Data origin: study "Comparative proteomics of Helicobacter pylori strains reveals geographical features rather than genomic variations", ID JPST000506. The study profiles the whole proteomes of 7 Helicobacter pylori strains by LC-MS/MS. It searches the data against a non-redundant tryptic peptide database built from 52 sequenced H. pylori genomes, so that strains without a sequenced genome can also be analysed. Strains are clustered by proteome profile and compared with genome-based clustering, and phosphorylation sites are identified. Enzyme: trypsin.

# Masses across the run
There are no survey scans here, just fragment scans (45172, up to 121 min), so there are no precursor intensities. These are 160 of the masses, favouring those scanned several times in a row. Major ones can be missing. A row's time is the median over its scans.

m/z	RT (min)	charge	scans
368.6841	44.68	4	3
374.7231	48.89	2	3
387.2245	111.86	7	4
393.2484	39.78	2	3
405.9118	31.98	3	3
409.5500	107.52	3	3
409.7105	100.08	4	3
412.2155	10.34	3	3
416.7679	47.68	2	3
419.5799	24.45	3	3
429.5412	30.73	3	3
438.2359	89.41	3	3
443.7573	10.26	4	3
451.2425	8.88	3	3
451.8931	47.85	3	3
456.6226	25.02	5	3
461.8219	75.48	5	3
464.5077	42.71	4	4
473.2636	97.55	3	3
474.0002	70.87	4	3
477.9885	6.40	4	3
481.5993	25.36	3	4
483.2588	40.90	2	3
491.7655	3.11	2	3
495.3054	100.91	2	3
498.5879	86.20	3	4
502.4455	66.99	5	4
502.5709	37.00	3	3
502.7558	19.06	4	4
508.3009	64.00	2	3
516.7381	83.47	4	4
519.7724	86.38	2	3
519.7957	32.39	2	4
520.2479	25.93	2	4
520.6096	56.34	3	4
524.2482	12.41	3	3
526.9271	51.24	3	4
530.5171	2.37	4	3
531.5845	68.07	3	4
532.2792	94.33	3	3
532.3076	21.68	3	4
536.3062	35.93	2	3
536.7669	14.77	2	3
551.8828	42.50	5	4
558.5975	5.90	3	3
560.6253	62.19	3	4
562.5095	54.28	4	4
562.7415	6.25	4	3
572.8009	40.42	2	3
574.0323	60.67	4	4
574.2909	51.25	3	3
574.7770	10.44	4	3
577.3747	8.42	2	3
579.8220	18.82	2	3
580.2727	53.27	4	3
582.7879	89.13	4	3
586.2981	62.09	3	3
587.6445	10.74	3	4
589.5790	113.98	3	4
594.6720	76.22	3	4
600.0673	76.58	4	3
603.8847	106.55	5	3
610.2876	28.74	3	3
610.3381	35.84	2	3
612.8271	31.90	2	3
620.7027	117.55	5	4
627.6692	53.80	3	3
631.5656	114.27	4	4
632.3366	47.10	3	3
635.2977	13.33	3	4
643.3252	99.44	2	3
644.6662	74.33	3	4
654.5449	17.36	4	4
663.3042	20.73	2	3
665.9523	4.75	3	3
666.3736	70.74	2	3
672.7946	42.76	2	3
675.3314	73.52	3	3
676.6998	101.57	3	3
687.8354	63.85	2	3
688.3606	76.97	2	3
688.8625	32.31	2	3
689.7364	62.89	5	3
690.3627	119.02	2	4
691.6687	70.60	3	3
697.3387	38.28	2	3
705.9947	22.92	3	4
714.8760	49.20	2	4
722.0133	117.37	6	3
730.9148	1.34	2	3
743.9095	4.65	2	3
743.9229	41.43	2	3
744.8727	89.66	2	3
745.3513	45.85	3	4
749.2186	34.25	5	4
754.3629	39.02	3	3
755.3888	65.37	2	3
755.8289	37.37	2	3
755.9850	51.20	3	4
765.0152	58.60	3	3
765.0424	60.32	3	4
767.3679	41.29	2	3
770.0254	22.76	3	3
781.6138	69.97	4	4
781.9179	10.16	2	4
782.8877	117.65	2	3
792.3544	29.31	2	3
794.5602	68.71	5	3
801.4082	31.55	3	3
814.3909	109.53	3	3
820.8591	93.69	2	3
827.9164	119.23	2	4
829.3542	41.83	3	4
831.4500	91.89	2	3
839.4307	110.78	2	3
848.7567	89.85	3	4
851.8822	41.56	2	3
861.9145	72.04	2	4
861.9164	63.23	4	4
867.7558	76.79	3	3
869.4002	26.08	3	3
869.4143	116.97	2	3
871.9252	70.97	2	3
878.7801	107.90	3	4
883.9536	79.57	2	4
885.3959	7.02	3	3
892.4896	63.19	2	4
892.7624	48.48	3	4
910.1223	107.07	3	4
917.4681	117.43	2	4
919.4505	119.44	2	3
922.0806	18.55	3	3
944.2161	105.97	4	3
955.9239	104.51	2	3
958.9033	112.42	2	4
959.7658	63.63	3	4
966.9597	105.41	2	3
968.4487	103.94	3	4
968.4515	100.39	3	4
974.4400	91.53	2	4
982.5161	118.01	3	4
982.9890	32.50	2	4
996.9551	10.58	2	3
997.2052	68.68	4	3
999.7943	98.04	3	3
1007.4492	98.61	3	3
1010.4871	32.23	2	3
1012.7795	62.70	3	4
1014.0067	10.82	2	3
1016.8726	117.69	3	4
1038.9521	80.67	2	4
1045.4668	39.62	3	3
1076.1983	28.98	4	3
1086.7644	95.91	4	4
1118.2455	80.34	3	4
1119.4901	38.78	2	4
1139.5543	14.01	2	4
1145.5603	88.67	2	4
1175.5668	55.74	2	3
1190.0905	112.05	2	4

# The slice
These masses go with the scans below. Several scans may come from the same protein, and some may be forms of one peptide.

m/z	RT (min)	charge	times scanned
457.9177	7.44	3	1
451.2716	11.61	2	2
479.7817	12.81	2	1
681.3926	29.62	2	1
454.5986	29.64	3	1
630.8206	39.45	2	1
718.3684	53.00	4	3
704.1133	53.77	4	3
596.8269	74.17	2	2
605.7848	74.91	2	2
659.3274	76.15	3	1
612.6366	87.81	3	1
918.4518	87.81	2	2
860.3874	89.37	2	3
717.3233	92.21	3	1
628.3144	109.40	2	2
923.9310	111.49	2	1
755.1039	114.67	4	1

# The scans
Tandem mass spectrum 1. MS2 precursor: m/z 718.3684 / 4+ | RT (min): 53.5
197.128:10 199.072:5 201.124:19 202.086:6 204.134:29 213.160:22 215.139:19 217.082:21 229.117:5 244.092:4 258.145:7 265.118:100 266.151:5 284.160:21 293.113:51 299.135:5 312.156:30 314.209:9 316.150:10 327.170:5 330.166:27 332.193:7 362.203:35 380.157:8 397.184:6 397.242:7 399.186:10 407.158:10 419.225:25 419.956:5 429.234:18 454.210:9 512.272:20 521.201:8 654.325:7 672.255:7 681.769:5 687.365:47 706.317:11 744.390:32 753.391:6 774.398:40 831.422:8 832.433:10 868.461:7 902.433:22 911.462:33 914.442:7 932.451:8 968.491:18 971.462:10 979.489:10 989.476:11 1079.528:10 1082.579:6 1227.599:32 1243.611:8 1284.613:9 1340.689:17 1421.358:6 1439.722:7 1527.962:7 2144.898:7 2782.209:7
Candidate: YENNK(+57.02)PVSIDTIVISTQHSPEVSQK - very likely
Peak annotations: 362.203 -> y3 | 687.365 -> y6 | 774.398 -> y7 | 911.462 -> y8 | 1227.599 -> y11 | 1340.689 -> y12 | 293.113 -> b2 | 407.158 -> b3 | 521.201 -> b4 | 706.317 -> b5 | 902.433 -> b7 | 989.476 -> b8 | 258.145 -> y2-17 | 971.462 -> b8-18 | 265.118 -> a2 | 197.128 -> internal-PV | 199.072 -> internal-DT-18 | 201.124 -> internal-SI | 213.160 -> internal-IV | 215.139 -> internal-TI | 217.082 -> internal-DT | 229.117 -> internal-ID | 244.092 -> internal-EN | 266.151 -> internal-PVS-18 | 284.160 -> internal-PVS | 312.156 -> internal-IDT-18 | 314.209 -> internal-TIV | 316.150 -> internal-SID | 330.166 -> internal-IDT | 429.234 -> internal-DTIV | 512.272 -> internal-PVSID

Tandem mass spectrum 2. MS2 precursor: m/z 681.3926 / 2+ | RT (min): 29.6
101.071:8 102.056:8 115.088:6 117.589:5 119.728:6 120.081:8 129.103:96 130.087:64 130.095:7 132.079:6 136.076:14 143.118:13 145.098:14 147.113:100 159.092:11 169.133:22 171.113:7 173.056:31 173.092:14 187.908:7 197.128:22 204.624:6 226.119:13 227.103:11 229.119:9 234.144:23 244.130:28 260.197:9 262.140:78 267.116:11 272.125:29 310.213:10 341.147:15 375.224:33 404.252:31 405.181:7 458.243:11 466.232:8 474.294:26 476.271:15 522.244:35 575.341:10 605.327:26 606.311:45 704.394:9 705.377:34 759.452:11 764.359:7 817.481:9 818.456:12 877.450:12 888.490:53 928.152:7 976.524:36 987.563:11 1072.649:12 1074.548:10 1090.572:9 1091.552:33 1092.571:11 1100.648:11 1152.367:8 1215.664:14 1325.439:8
Candidate: KRDIFVEVLDK - near certain
Peak annotations: 147.113 -> y1 | 262.140 -> y2 | 375.224 -> y3 | 474.294 -> y4 | 759.452 -> b6 | 888.490 -> b7 | 987.563 -> b8 | 1100.648 -> b9 | 1215.664 -> b10 | 129.103 -> y1-18 | 130.087 -> y1-17 | 244.130 -> y2-18 | 1072.649 -> a9 | 102.056 -> immonium E | 120.081 -> immonium F

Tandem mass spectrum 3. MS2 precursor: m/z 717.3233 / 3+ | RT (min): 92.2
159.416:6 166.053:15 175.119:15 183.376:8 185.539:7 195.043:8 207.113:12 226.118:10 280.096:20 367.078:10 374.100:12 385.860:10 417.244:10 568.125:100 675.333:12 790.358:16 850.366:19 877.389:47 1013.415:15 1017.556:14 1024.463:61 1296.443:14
Candidate: EKFDSNEYIFSDEELER - near certain
Peak annotations: 175.119 -> y1 | 417.244 -> y3 | 675.333 -> y5 | 790.358 -> y6 | 877.389 -> y7 | 1024.463 -> y8 | 850.366 -> b7 | 1013.415 -> b8

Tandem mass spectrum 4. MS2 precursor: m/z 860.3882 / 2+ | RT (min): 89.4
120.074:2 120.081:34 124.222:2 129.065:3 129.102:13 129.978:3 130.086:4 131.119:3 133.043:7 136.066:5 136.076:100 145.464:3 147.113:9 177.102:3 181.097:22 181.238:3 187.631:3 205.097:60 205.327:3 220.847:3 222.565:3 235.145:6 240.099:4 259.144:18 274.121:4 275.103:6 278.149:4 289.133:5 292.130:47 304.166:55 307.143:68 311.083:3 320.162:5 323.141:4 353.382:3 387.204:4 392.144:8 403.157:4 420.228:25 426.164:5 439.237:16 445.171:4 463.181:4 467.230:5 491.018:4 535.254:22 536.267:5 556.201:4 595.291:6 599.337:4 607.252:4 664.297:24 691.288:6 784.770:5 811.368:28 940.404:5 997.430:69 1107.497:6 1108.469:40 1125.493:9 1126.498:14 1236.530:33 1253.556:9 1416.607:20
Candidate: FGVYQQGEFEDLC(+57.02)K - near certain
Peak annotations: 147.113 -> y1 | 307.143 -> y2 | 420.228 -> y3 | 535.254 -> y4 | 664.297 -> y5 | 811.368 -> y6 | 940.404 -> y7 | 997.430 -> y8 | 1125.493 -> y9 | 1253.556 -> y10 | 1416.607 -> y11 | 205.097 -> b2 | 304.166 -> b3 | 467.230 -> b4 | 595.291 -> b5 | 129.102 -> y1-18 | 130.086 -> y1-17 | 289.133 -> y2-18 | 1108.469 -> y9-17 | 1236.530 -> y10-17 | 177.102 -> a2 | 439.237 -> a4 | 274.121 -> internal-LC(+57.02) | 292.130 -> internal-YQ | 320.162 -> internal-GVY | 392.144 -> internal-FED | 463.181 -> internal-GEFE | 120.081 -> immonium F | 133.043 -> immonium C(cam) | 136.076 -> immonium Y

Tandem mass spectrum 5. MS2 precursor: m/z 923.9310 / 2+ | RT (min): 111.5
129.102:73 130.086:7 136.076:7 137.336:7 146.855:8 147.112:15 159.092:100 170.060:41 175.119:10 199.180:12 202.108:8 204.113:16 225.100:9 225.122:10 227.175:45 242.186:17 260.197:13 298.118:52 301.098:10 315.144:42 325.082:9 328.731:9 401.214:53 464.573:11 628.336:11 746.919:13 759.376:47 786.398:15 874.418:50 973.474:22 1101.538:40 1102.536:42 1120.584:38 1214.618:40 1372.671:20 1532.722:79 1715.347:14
Candidate: WQC(+57.02)GTIQVDMNLPER - near certain
Peak annotations: 175.119 -> y1 | 401.214 -> y3 | 628.336 -> y5 | 759.376 -> y6 | 874.418 -> y7 | 1101.538 -> y9 | 1214.618 -> y10 | 1372.671 -> y12 | 1532.722 -> y13 | 315.144 -> b2 | 973.474 -> b8 | 298.118 -> b2-17 | 159.092 -> immonium W | 1102.536 -> y9 13C

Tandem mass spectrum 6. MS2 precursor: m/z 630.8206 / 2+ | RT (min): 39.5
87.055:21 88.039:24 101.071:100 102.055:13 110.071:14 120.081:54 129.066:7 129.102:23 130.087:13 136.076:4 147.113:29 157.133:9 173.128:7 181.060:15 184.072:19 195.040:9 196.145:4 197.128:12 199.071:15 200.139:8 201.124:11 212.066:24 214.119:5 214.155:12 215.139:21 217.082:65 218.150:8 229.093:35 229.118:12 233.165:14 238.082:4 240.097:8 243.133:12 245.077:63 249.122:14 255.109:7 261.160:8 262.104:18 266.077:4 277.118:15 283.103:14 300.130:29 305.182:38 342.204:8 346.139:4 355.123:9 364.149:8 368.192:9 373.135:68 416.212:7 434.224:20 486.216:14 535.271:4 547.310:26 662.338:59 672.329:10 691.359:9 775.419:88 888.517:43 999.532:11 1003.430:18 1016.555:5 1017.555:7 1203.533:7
Candidate: DEQIIDLESAK - near certain
Peak annotations: 147.113 -> y1 | 218.150 -> y2 | 305.182 -> y3 | 434.224 -> y4 | 547.310 -> y5 | 662.338 -> y6 | 775.419 -> y7 | 1016.555 -> y9 | 245.077 -> b2 | 373.135 -> b3 | 486.216 -> b4 | 129.102 -> y1-18 | 130.087 -> y1-17 | 200.139 -> y2-18 | 201.124 -> y2-17 | 416.212 -> y4-18 | 999.532 -> y9-17 | 355.123 -> b3-18 | 88.039 -> a1 | 217.082 -> a2 | 215.139 -> internal-LE-28 | 229.118 -> internal-ID | 243.133 -> internal-LE | 342.204 -> internal-IID | 101.071 -> immonium Q | 102.055 -> immonium E
Probable second peptide in the scan: NNALFESLDSEHSETAK, 3+, precursor 631.29. Ions: 229.093 -> b2 | 300.130 -> b3 | 535.271 -> y5 | 672.329 -> y6 | 1003.430 -> y9

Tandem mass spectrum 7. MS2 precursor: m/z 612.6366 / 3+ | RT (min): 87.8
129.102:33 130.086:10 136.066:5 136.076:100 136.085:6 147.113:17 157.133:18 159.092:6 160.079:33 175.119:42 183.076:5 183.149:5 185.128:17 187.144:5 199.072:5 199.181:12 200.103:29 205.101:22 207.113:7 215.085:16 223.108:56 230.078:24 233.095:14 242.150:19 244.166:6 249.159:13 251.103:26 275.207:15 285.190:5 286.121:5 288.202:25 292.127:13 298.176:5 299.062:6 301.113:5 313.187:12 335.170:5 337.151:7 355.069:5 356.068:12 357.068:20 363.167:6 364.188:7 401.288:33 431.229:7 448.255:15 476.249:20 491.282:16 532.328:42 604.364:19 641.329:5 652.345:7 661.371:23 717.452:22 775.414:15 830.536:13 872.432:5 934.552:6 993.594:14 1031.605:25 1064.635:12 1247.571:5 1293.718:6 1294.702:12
Candidate: LAGAYLGGDENNEMLIR - near certain
Peak annotations: 175.119 -> y1 | 288.202 -> y2 | 401.288 -> y3 | 532.328 -> y4 | 661.371 -> y5 | 775.414 -> y6 | 1247.571 -> y11 | 185.128 -> b2 | 242.150 -> b3 | 313.187 -> b4 | 476.249 -> b5 | 872.432 -> y7-17 | 157.133 -> a2 | 285.190 -> a4 | 448.255 -> a5 | 200.103 -> internal-AGA | 230.078 -> internal-GGD | 292.127 -> internal-GAY | 363.167 -> internal-AGAY | 136.076 -> immonium Y
Probable second peptide in the scan: MTAQLDNAYILLTDKK, 3+, precursor 613.33. Ions: 147.113 -> y1 | 233.095 -> b2 | 275.207 -> y2 | 491.282 -> y4 | 604.364 -> y5 | 717.452 -> y6 | 830.536 -> y7 | 993.594 -> y8 | 1064.635 -> y9

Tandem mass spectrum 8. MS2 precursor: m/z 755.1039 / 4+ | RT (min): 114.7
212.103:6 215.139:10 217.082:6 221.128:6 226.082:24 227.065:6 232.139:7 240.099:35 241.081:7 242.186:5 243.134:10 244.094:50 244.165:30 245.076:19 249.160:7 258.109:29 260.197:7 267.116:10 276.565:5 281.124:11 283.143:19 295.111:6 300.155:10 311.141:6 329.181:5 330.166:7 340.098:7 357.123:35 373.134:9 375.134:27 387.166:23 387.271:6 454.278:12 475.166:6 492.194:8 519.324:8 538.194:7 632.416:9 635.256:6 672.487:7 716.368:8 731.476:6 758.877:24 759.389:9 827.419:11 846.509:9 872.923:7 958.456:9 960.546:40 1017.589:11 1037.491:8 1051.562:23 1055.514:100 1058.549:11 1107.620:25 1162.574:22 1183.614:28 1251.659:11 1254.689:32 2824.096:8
Candidate: ENMYFTTIDEQEYGIKPMNC(+57.02)VGHIK - very likely
Peak annotations: 260.197 -> y2 | 454.278 -> y4 | 827.419 -> y7 | 958.456 -> y8 | 1055.514 -> y9 | 1183.614 -> y10 | 244.094 -> b2 | 375.134 -> b3 | 538.194 -> b4 | 242.186 -> y2-18 | 226.082 -> b2-18 | 227.065 -> b2-17 | 357.123 -> b3-18 | 330.166 -> internal-TID | 373.134 -> internal-DEQ

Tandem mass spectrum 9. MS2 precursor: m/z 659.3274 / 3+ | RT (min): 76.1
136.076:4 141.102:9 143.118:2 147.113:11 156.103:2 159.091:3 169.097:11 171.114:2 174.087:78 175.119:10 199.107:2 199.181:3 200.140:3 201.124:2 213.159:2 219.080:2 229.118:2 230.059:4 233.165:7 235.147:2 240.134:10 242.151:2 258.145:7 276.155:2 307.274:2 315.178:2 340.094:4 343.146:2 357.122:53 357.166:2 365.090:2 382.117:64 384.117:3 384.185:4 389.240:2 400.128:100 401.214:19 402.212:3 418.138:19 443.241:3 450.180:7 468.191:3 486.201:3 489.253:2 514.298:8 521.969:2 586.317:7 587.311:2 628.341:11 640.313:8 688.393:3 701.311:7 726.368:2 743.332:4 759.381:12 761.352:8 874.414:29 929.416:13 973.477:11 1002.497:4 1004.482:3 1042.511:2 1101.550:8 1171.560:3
Candidate: KWQC(+57.02)GTIQVDMNLPER as its M+1 isotope - very likely
Peak annotations: 175.119 -> y1 | 401.214 -> y3 | 514.298 -> y4 | 628.341 -> y5 | 759.381 -> y6 | 973.477 -> y8 | 315.178 -> b2 | 443.241 -> b3 | 1101.550 -> b9 | 384.185 -> y3-17 | 743.332 -> b6-18 | 159.091 -> immonium W

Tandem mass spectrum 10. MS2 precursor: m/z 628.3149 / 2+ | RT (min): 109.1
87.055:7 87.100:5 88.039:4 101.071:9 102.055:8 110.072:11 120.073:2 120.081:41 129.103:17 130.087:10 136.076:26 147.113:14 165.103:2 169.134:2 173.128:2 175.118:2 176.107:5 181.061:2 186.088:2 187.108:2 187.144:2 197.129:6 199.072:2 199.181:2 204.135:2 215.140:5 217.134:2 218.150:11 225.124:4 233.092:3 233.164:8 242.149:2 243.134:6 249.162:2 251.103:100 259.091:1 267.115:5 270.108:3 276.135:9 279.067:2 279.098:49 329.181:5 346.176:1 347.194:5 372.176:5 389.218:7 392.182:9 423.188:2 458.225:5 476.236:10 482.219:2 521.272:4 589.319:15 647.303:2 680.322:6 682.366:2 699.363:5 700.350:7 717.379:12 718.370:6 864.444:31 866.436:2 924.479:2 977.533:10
Candidate: DYLFQIEEAK - near certain
Peak annotations: 147.113 -> y1 | 218.150 -> y2 | 347.194 -> y3 | 476.236 -> y4 | 589.319 -> y5 | 717.379 -> y6 | 864.444 -> y7 | 977.533 -> y8 | 279.098 -> b2 | 392.182 -> b3 | 129.103 -> y1-18 | 130.087 -> y1-17 | 329.181 -> y3-18 | 458.225 -> y4-18 | 699.363 -> y6-18 | 700.350 -> y6-17 | 88.039 -> a1 | 251.103 -> a2 | 215.140 -> internal-IE-28 | 225.124 -> internal-IE-18 | 242.149 -> internal-QI | 243.134 -> internal-IE | 259.091 -> internal-EE | 276.135 -> internal-FQ | 372.176 -> internal-IEE | 389.218 -> internal-LFQ | 101.071 -> immonium Q | 102.055 -> immonium E | 120.081 -> immonium F | 136.076 -> immonium Y

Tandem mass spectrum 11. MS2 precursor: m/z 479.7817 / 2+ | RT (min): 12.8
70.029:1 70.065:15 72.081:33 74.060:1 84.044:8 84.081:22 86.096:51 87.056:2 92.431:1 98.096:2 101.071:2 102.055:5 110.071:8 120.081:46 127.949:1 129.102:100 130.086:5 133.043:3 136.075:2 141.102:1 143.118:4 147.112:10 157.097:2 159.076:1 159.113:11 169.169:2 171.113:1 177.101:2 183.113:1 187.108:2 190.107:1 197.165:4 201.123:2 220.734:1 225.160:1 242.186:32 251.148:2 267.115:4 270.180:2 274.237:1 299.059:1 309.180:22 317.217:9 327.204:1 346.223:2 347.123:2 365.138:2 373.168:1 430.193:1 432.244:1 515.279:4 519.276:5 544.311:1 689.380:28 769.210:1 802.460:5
Candidate: (+57.02)-VLGLSDGIK - very likely
Peak annotations: 147.112 -> y1 | 317.217 -> y3 | 432.244 -> y4 | 519.276 -> y5 | 689.380 -> y7 | 802.460 -> y8 | 157.097 -> b1 | 270.180 -> b2 | 327.204 -> b3 | 130.086 -> y1-17 | 129.102 -> a1 | 242.186 -> a2 | 143.118 -> internal-LG-28 | 171.113 -> internal-LG | 183.113 -> internal-LS-18 | 201.123 -> internal-LS | 373.168 -> internal-GLSD | 72.081 -> immonium V | 84.081 -> immonium K-17 | 86.096 -> immonium L/I

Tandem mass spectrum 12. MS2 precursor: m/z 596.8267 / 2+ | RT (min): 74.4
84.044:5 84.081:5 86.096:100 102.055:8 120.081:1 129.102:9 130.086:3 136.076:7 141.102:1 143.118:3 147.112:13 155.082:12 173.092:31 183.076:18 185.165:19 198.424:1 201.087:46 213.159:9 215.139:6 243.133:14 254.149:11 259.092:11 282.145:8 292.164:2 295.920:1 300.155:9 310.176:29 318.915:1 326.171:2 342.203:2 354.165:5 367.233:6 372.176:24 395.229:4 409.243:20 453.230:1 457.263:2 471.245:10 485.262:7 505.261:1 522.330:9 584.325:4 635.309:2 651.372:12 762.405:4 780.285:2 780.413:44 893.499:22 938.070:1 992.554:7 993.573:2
Candidate: EAVIEEIVYK - near certain
Peak annotations: 147.112 -> y1 | 310.176 -> y2 | 409.243 -> y3 | 522.330 -> y4 | 651.372 -> y5 | 780.413 -> y6 | 893.499 -> y7 | 992.554 -> y8 | 201.087 -> b2 | 300.155 -> b3 | 129.102 -> y1-18 | 130.086 -> y1-17 | 292.164 -> y2-18 | 762.405 -> y6-18 | 183.076 -> b2-18 | 282.145 -> b3-18 | 395.229 -> b4-18 | 102.055 -> a1 | 173.092 -> a2 | 185.165 -> internal-VI-28 | 213.159 -> internal-VI | 215.139 -> internal-IE-28 | 243.133 -> internal-IE | 259.092 -> internal-EE | 342.203 -> internal-VIE | 354.165 -> internal-IEE-18 | 372.176 -> internal-IEE | 471.245 -> internal-VIEE | 485.262 -> internal-IEEI | 84.044 -> immonium E-18 | 84.081 -> immonium K-17 | 86.096 -> immonium L/I | 136.076 -> immonium Y

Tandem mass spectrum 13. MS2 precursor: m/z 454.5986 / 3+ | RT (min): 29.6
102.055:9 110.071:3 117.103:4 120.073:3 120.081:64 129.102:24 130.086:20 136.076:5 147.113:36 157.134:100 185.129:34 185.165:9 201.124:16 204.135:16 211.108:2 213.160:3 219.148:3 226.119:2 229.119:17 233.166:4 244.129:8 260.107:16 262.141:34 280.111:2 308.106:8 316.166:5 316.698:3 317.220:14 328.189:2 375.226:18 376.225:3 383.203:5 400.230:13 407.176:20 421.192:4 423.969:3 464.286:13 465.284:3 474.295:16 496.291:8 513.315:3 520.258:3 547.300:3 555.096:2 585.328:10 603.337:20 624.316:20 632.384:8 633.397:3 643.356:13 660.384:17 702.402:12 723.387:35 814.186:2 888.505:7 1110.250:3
Same neutral mass as scan 2, at another charge and at about the same time. Shared peaks include that scan's b7, y1, y2, y3 and y4.
Candidate: KRDIFVEVLDK - near certain
Peak annotations: 147.113 -> y1 | 262.141 -> y2 | 375.226 -> y3 | 474.295 -> y4 | 603.337 -> y5 | 702.402 -> y6 | 400.230 -> b3 | 513.315 -> b4 | 660.384 -> b5 | 888.505 -> b7 | 129.102 -> y1-18 | 130.086 -> y1-17 | 244.129 -> y2-18 | 585.328 -> y5-18 | 383.203 -> b3-17 | 496.291 -> b4-17 | 643.356 -> b5-17 | 185.165 -> internal-VL-28 | 201.124 -> internal-DI-28 | 213.160 -> internal-VL | 229.119 -> internal-DI | 328.189 -> internal-VEV | 102.055 -> immonium E | 120.081 -> immonium F

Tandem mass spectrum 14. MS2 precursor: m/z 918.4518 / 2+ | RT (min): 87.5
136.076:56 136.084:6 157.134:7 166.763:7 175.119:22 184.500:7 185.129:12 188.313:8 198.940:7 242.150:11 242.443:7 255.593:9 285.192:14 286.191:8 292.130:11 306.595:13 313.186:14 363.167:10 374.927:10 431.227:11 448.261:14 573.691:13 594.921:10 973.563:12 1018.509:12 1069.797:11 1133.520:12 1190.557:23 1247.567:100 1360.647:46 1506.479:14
Same neutral mass as scan 7, at another charge and at about the same time. Shared peaks include that scan's b2, b3, b4, y1 and y11.
Candidate: LAGAYLGGDENNEMLIR - near certain
Peak annotations: 175.119 -> y1 | 1018.509 -> y8 | 1133.520 -> y9 | 1190.557 -> y10 | 1247.567 -> y11 | 1360.647 -> y12 | 185.129 -> b2 | 242.150 -> b3 | 313.186 -> b4 | 157.134 -> a2 | 285.192 -> a4 | 292.130 -> internal-GAY | 363.167 -> internal-AGAY | 136.076 -> immonium Y

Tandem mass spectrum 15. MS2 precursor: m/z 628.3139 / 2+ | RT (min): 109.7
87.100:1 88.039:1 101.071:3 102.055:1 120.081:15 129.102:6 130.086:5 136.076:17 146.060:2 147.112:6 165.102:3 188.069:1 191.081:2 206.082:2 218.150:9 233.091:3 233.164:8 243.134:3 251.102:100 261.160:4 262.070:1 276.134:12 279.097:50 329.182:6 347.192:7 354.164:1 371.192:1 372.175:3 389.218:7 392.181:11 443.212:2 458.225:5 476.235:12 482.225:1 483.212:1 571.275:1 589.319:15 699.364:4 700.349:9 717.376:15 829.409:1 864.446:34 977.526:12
The same precursor as scan 10. Shared peaks include that scan's y1, y2, y3, y4, y5, y6, y7 and y8.
Candidate: DYLFQIEEAK - near certain
Peak annotations: 147.112 -> y1 | 218.150 -> y2 | 347.192 -> y3 | 476.235 -> y4 | 589.319 -> y5 | 717.376 -> y6 | 864.446 -> y7 | 977.526 -> y8 | 279.097 -> b2 | 392.181 -> b3 | 129.102 -> y1-18 | 130.086 -> y1-17 | 329.182 -> y3-18 | 458.225 -> y4-18 | 699.364 -> y6-18 | 700.349 -> y6-17 | 88.039 -> a1 | 251.102 -> a2 | 233.164 -> internal-LF-28 | 243.134 -> internal-IE | 261.160 -> internal-LF | 276.134 -> internal-FQ | 354.164 -> internal-IEE-18 | 371.192 -> internal-QIE | 372.175 -> internal-IEE | 389.218 -> internal-LFQ | 443.212 -> internal-IEEA | 101.071 -> immonium Q | 102.055 -> immonium E | 120.081 -> immonium F | 136.076 -> immonium Y

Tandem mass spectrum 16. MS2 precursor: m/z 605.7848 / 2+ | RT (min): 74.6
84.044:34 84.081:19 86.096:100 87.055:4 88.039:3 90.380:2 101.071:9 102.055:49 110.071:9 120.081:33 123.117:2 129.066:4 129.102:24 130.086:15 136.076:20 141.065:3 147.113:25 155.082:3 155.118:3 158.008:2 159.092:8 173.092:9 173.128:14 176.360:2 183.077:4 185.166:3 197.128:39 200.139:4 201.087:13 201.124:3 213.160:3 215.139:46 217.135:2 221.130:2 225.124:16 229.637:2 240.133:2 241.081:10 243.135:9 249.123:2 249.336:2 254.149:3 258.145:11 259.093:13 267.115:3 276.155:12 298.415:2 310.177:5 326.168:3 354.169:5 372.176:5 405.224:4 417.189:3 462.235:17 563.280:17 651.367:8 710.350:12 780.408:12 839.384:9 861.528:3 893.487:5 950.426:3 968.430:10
Candidate: ELEEFTWEK - near certain
Peak annotations: 147.113 -> y1 | 276.155 -> y2 | 462.235 -> y3 | 563.280 -> y4 | 710.350 -> y5 | 839.384 -> y6 | 968.430 -> y7 | 243.135 -> b2 | 372.176 -> b3 | 129.102 -> y1-18 | 130.086 -> y1-17 | 258.145 -> y2-18 | 950.426 -> y7-18 | 225.124 -> b2-18 | 354.169 -> b3-18 | 102.055 -> a1 | 215.139 -> a2 | 221.130 -> internal-FT-28 | 241.081 -> internal-EE-18 | 249.123 -> internal-FT | 259.093 -> internal-EE | 84.044 -> immonium E-18 | 84.081 -> immonium K-17 | 86.096 -> immonium L/I | 120.081 -> immonium F | 159.092 -> immonium W

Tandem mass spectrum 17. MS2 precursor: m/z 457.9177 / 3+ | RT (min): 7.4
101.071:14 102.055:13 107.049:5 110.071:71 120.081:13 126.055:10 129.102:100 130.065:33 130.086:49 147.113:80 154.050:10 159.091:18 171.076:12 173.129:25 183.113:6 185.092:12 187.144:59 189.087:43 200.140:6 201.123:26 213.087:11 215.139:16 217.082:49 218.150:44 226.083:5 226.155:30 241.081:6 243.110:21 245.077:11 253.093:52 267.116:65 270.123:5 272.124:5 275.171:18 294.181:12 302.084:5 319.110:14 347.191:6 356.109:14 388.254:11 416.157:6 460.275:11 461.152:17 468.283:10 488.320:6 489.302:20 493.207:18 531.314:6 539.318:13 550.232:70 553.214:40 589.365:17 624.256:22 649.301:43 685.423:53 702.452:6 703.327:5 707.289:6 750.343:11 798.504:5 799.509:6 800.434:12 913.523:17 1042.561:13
Candidate: ISEEDLPKIEAK - near certain
Peak annotations: 147.113 -> y1 | 218.150 -> y2 | 347.191 -> y3 | 460.275 -> y4 | 685.423 -> y6 | 798.504 -> y7 | 913.523 -> y8 | 201.123 -> b2 | 129.102 -> y1-18 | 130.086 -> y1-17 | 200.140 -> y2-18 | 183.113 -> b2-18 | 173.129 -> a2 | 461.152 -> internal-SEED | 468.283 -> internal-PKIE | 539.318 -> internal-PKIEA | 102.055 -> immonium E

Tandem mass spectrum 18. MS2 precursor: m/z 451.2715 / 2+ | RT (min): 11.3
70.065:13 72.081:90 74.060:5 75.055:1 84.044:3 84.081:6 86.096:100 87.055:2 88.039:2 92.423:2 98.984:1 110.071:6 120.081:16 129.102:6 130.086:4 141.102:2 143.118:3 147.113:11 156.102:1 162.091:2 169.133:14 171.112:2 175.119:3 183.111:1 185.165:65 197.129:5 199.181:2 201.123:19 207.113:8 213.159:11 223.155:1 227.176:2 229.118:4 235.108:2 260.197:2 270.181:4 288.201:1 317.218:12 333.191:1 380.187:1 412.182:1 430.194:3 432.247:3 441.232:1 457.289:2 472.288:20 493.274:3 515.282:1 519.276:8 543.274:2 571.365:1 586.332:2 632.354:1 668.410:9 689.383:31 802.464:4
Compared with scan 11, this peptide measures about 57.02 Da lighter. The peaks in common include scan 11's y1, y3, y4, y5, y7 and y8. Moved by the same mass: scan 11's b2 to 213.159, b3 to 270.181.
Candidate: VLGLSDGIK - near certain
Peak annotations: 147.113 -> y1 | 260.197 -> y2 | 317.218 -> y3 | 432.247 -> y4 | 519.276 -> y5 | 689.383 -> y7 | 802.464 -> y8 | 213.159 -> b2 | 270.181 -> b3 | 129.102 -> y1-18 | 130.086 -> y1-17 | 185.165 -> a2 | 143.118 -> internal-LG-28 | 171.112 -> internal-LG | 183.111 -> internal-LS-18 | 201.123 -> internal-LS | 72.081 -> immonium V | 84.081 -> immonium K-17 | 86.096 -> immonium L/I | 88.039 -> immonium D

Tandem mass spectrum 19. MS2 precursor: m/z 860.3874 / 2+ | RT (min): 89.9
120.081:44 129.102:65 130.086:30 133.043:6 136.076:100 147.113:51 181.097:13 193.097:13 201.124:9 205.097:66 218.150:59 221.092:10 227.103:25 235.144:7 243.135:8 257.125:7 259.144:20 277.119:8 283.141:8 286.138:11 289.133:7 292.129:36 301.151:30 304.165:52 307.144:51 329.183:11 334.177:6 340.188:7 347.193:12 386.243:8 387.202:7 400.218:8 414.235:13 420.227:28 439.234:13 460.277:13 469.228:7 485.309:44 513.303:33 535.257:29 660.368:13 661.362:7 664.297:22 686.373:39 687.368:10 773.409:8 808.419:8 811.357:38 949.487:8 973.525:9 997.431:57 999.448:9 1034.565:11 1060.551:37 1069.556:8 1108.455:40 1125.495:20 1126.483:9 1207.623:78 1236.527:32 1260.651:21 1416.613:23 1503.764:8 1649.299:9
Same precursor as scan 4. Shared peaks include that scan's y2, y3, y4, y5, y6, y8, y9 and y11.
Candidate: FGVYQQGEFEDLC(+57.02)K - near certain
Peak annotations: 147.113 -> y1 | 307.144 -> y2 | 420.227 -> y3 | 535.257 -> y4 | 664.297 -> y5 | 811.357 -> y6 | 997.431 -> y8 | 1125.495 -> y9 | 1416.613 -> y11 | 205.097 -> b2 | 304.165 -> b3 | 129.102 -> y1-18 | 130.086 -> y1-17 | 289.133 -> y2-18 | 1108.455 -> y9-17 | 1236.527 -> y10-17 | 257.125 -> internal-QQ | 277.119 -> internal-EF | 292.129 -> internal-YQ | 120.081 -> immonium F | 133.043 -> immonium C(cam) | 136.076 -> immonium Y
Probable second peptide in the scan: KGDLVFSISSPELEAK, 2+, precursor 860.46. Ions: 218.150 -> y2 | 301.151 -> b3 | 347.193 -> y3 | 414.235 -> b4 | 460.277 -> y4 | 513.303 -> b5 | 660.368 -> b6 | 686.373 -> y6 | 773.409 -> y7 | 973.525 -> y9 | 1060.551 -> y10 | 1207.623 -> y11 | 1260.651 -> b12

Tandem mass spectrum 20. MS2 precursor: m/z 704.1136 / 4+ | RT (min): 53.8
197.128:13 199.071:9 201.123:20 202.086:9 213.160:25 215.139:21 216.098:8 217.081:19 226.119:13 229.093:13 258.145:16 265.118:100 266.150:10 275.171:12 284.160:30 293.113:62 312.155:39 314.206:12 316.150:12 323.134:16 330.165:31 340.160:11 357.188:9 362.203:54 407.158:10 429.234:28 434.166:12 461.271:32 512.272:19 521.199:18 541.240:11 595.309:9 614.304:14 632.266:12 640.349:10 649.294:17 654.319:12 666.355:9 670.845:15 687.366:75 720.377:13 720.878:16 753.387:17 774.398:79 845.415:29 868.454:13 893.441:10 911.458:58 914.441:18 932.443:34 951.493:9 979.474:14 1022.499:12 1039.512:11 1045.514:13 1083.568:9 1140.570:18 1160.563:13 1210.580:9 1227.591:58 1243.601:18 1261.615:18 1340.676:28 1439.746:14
Relative to scan 1, this peptide measures about 57.02 Da lighter. Recurring here: scan 1's b3, b4, y3, y6, y7, y8, y11 and y12. Moved by the same mass: that scan's b5 to 649.294, b7 to 845.415, b8 to 932.443.
Candidate: YENNKPVSIDTIVISTQHSPEVSQK - near certain
Peak annotations: 275.171 -> y2 | 362.203 -> y3 | 461.271 -> y4 | 687.366 -> y6 | 774.398 -> y7 | 911.458 -> y8 | 1039.512 -> y9 | 1140.570 -> y10 | 1227.591 -> y11 | 614.304 -> y11^2+ | 1340.676 -> y12 | 670.845 -> y12^2+ | 1439.746 -> y13 | 720.377 -> y13^2+ | 293.113 -> b2 | 407.158 -> b3 | 521.199 -> b4 | 649.294 -> b5 | 845.415 -> b7 | 932.443 -> b8 | 1160.563 -> b10 | 1261.615 -> b11 | 258.145 -> y2-17 | 893.441 -> y8-18 | 1022.499 -> y9-17 | 1210.580 -> y11-17 | 632.266 -> b5-17 | 914.441 -> b8-18 | 1243.601 -> b11-18 | 265.118 -> a2 | 197.128 -> internal-PV | 199.071 -> internal-DT-18 | 201.123 -> internal-SI | 213.160 -> internal-IV | 215.139 -> internal-TI | 216.098 -> internal-SQ | 217.081 -> internal-DT | 229.093 -> internal-NN | 266.150 -> internal-PVS-18 | 284.160 -> internal-PVS | 312.155 -> internal-IDT-18 | 314.206 -> internal-TIV | 316.150 -> internal-SID | 330.165 -> internal-IDT | 357.188 -> internal-NNK | 429.234 -> internal-DTIV | 512.272 -> internal-PVSID | 720.878 -> y13^2+ 13C

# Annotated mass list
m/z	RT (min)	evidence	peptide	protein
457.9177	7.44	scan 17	ISEEDLPKIEAK	thrS
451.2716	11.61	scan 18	VLGLSDGIK	thrS
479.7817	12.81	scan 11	(+57.02)-VLGLSDGIK	thrS
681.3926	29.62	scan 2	KRDIFVEVLDK	thrS
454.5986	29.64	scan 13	KRDIFVEVLDK	thrS
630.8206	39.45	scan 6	DEQIIDLESAK	thrS
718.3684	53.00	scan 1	YENNK(+57.02)PVSIDTIVISTQHSPEVSQK	metK
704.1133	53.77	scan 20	YENNKPVSIDTIVISTQHSPEVSQK	metK
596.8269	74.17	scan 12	EAVIEEIVYK	metK
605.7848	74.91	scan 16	ELEEFTWEK	metK
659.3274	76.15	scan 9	KWQC(+57.02)GTIQVDMNLPER as its M+1 isotope	thrS
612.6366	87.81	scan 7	LAGAYLGGDENNEMLIR	thrS
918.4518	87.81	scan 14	LAGAYLGGDENNEMLIR	thrS
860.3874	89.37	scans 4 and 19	FGVYQQGEFEDLC(+57.02)K	thrS
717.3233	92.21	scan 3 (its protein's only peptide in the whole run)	EKFDSNEYIFSDEELER	Putative endonuclease (A0A377IQM4) (rests on one peptide)
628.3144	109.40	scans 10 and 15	DYLFQIEEAK	thrS
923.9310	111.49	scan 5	WQC(+57.02)GTIQVDMNLPER	thrS
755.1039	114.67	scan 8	ENMYFTTIDEQEYGIKPMNC(+57.02)VGHIK	thrS

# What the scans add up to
- Scans 1, 12, 16 and 20: 3 peptides of S-adenosylmethionine synthase (metK, P56460). These scans cover residues 173-197, 201-210 and 364-372 of its 385 residues.
- Scans 2, 4, 5, 6, 7, 8, 9, 10, 11, 13, 14, 15, 17, 18 and 19: 10 peptides of Threonine--tRNA ligase (thrS, P56071). These scans cover residues 11-30, 91-102, 145-158, 176-192, 206-215, 291-315, 452-467 and 539-549 of its 612 residues.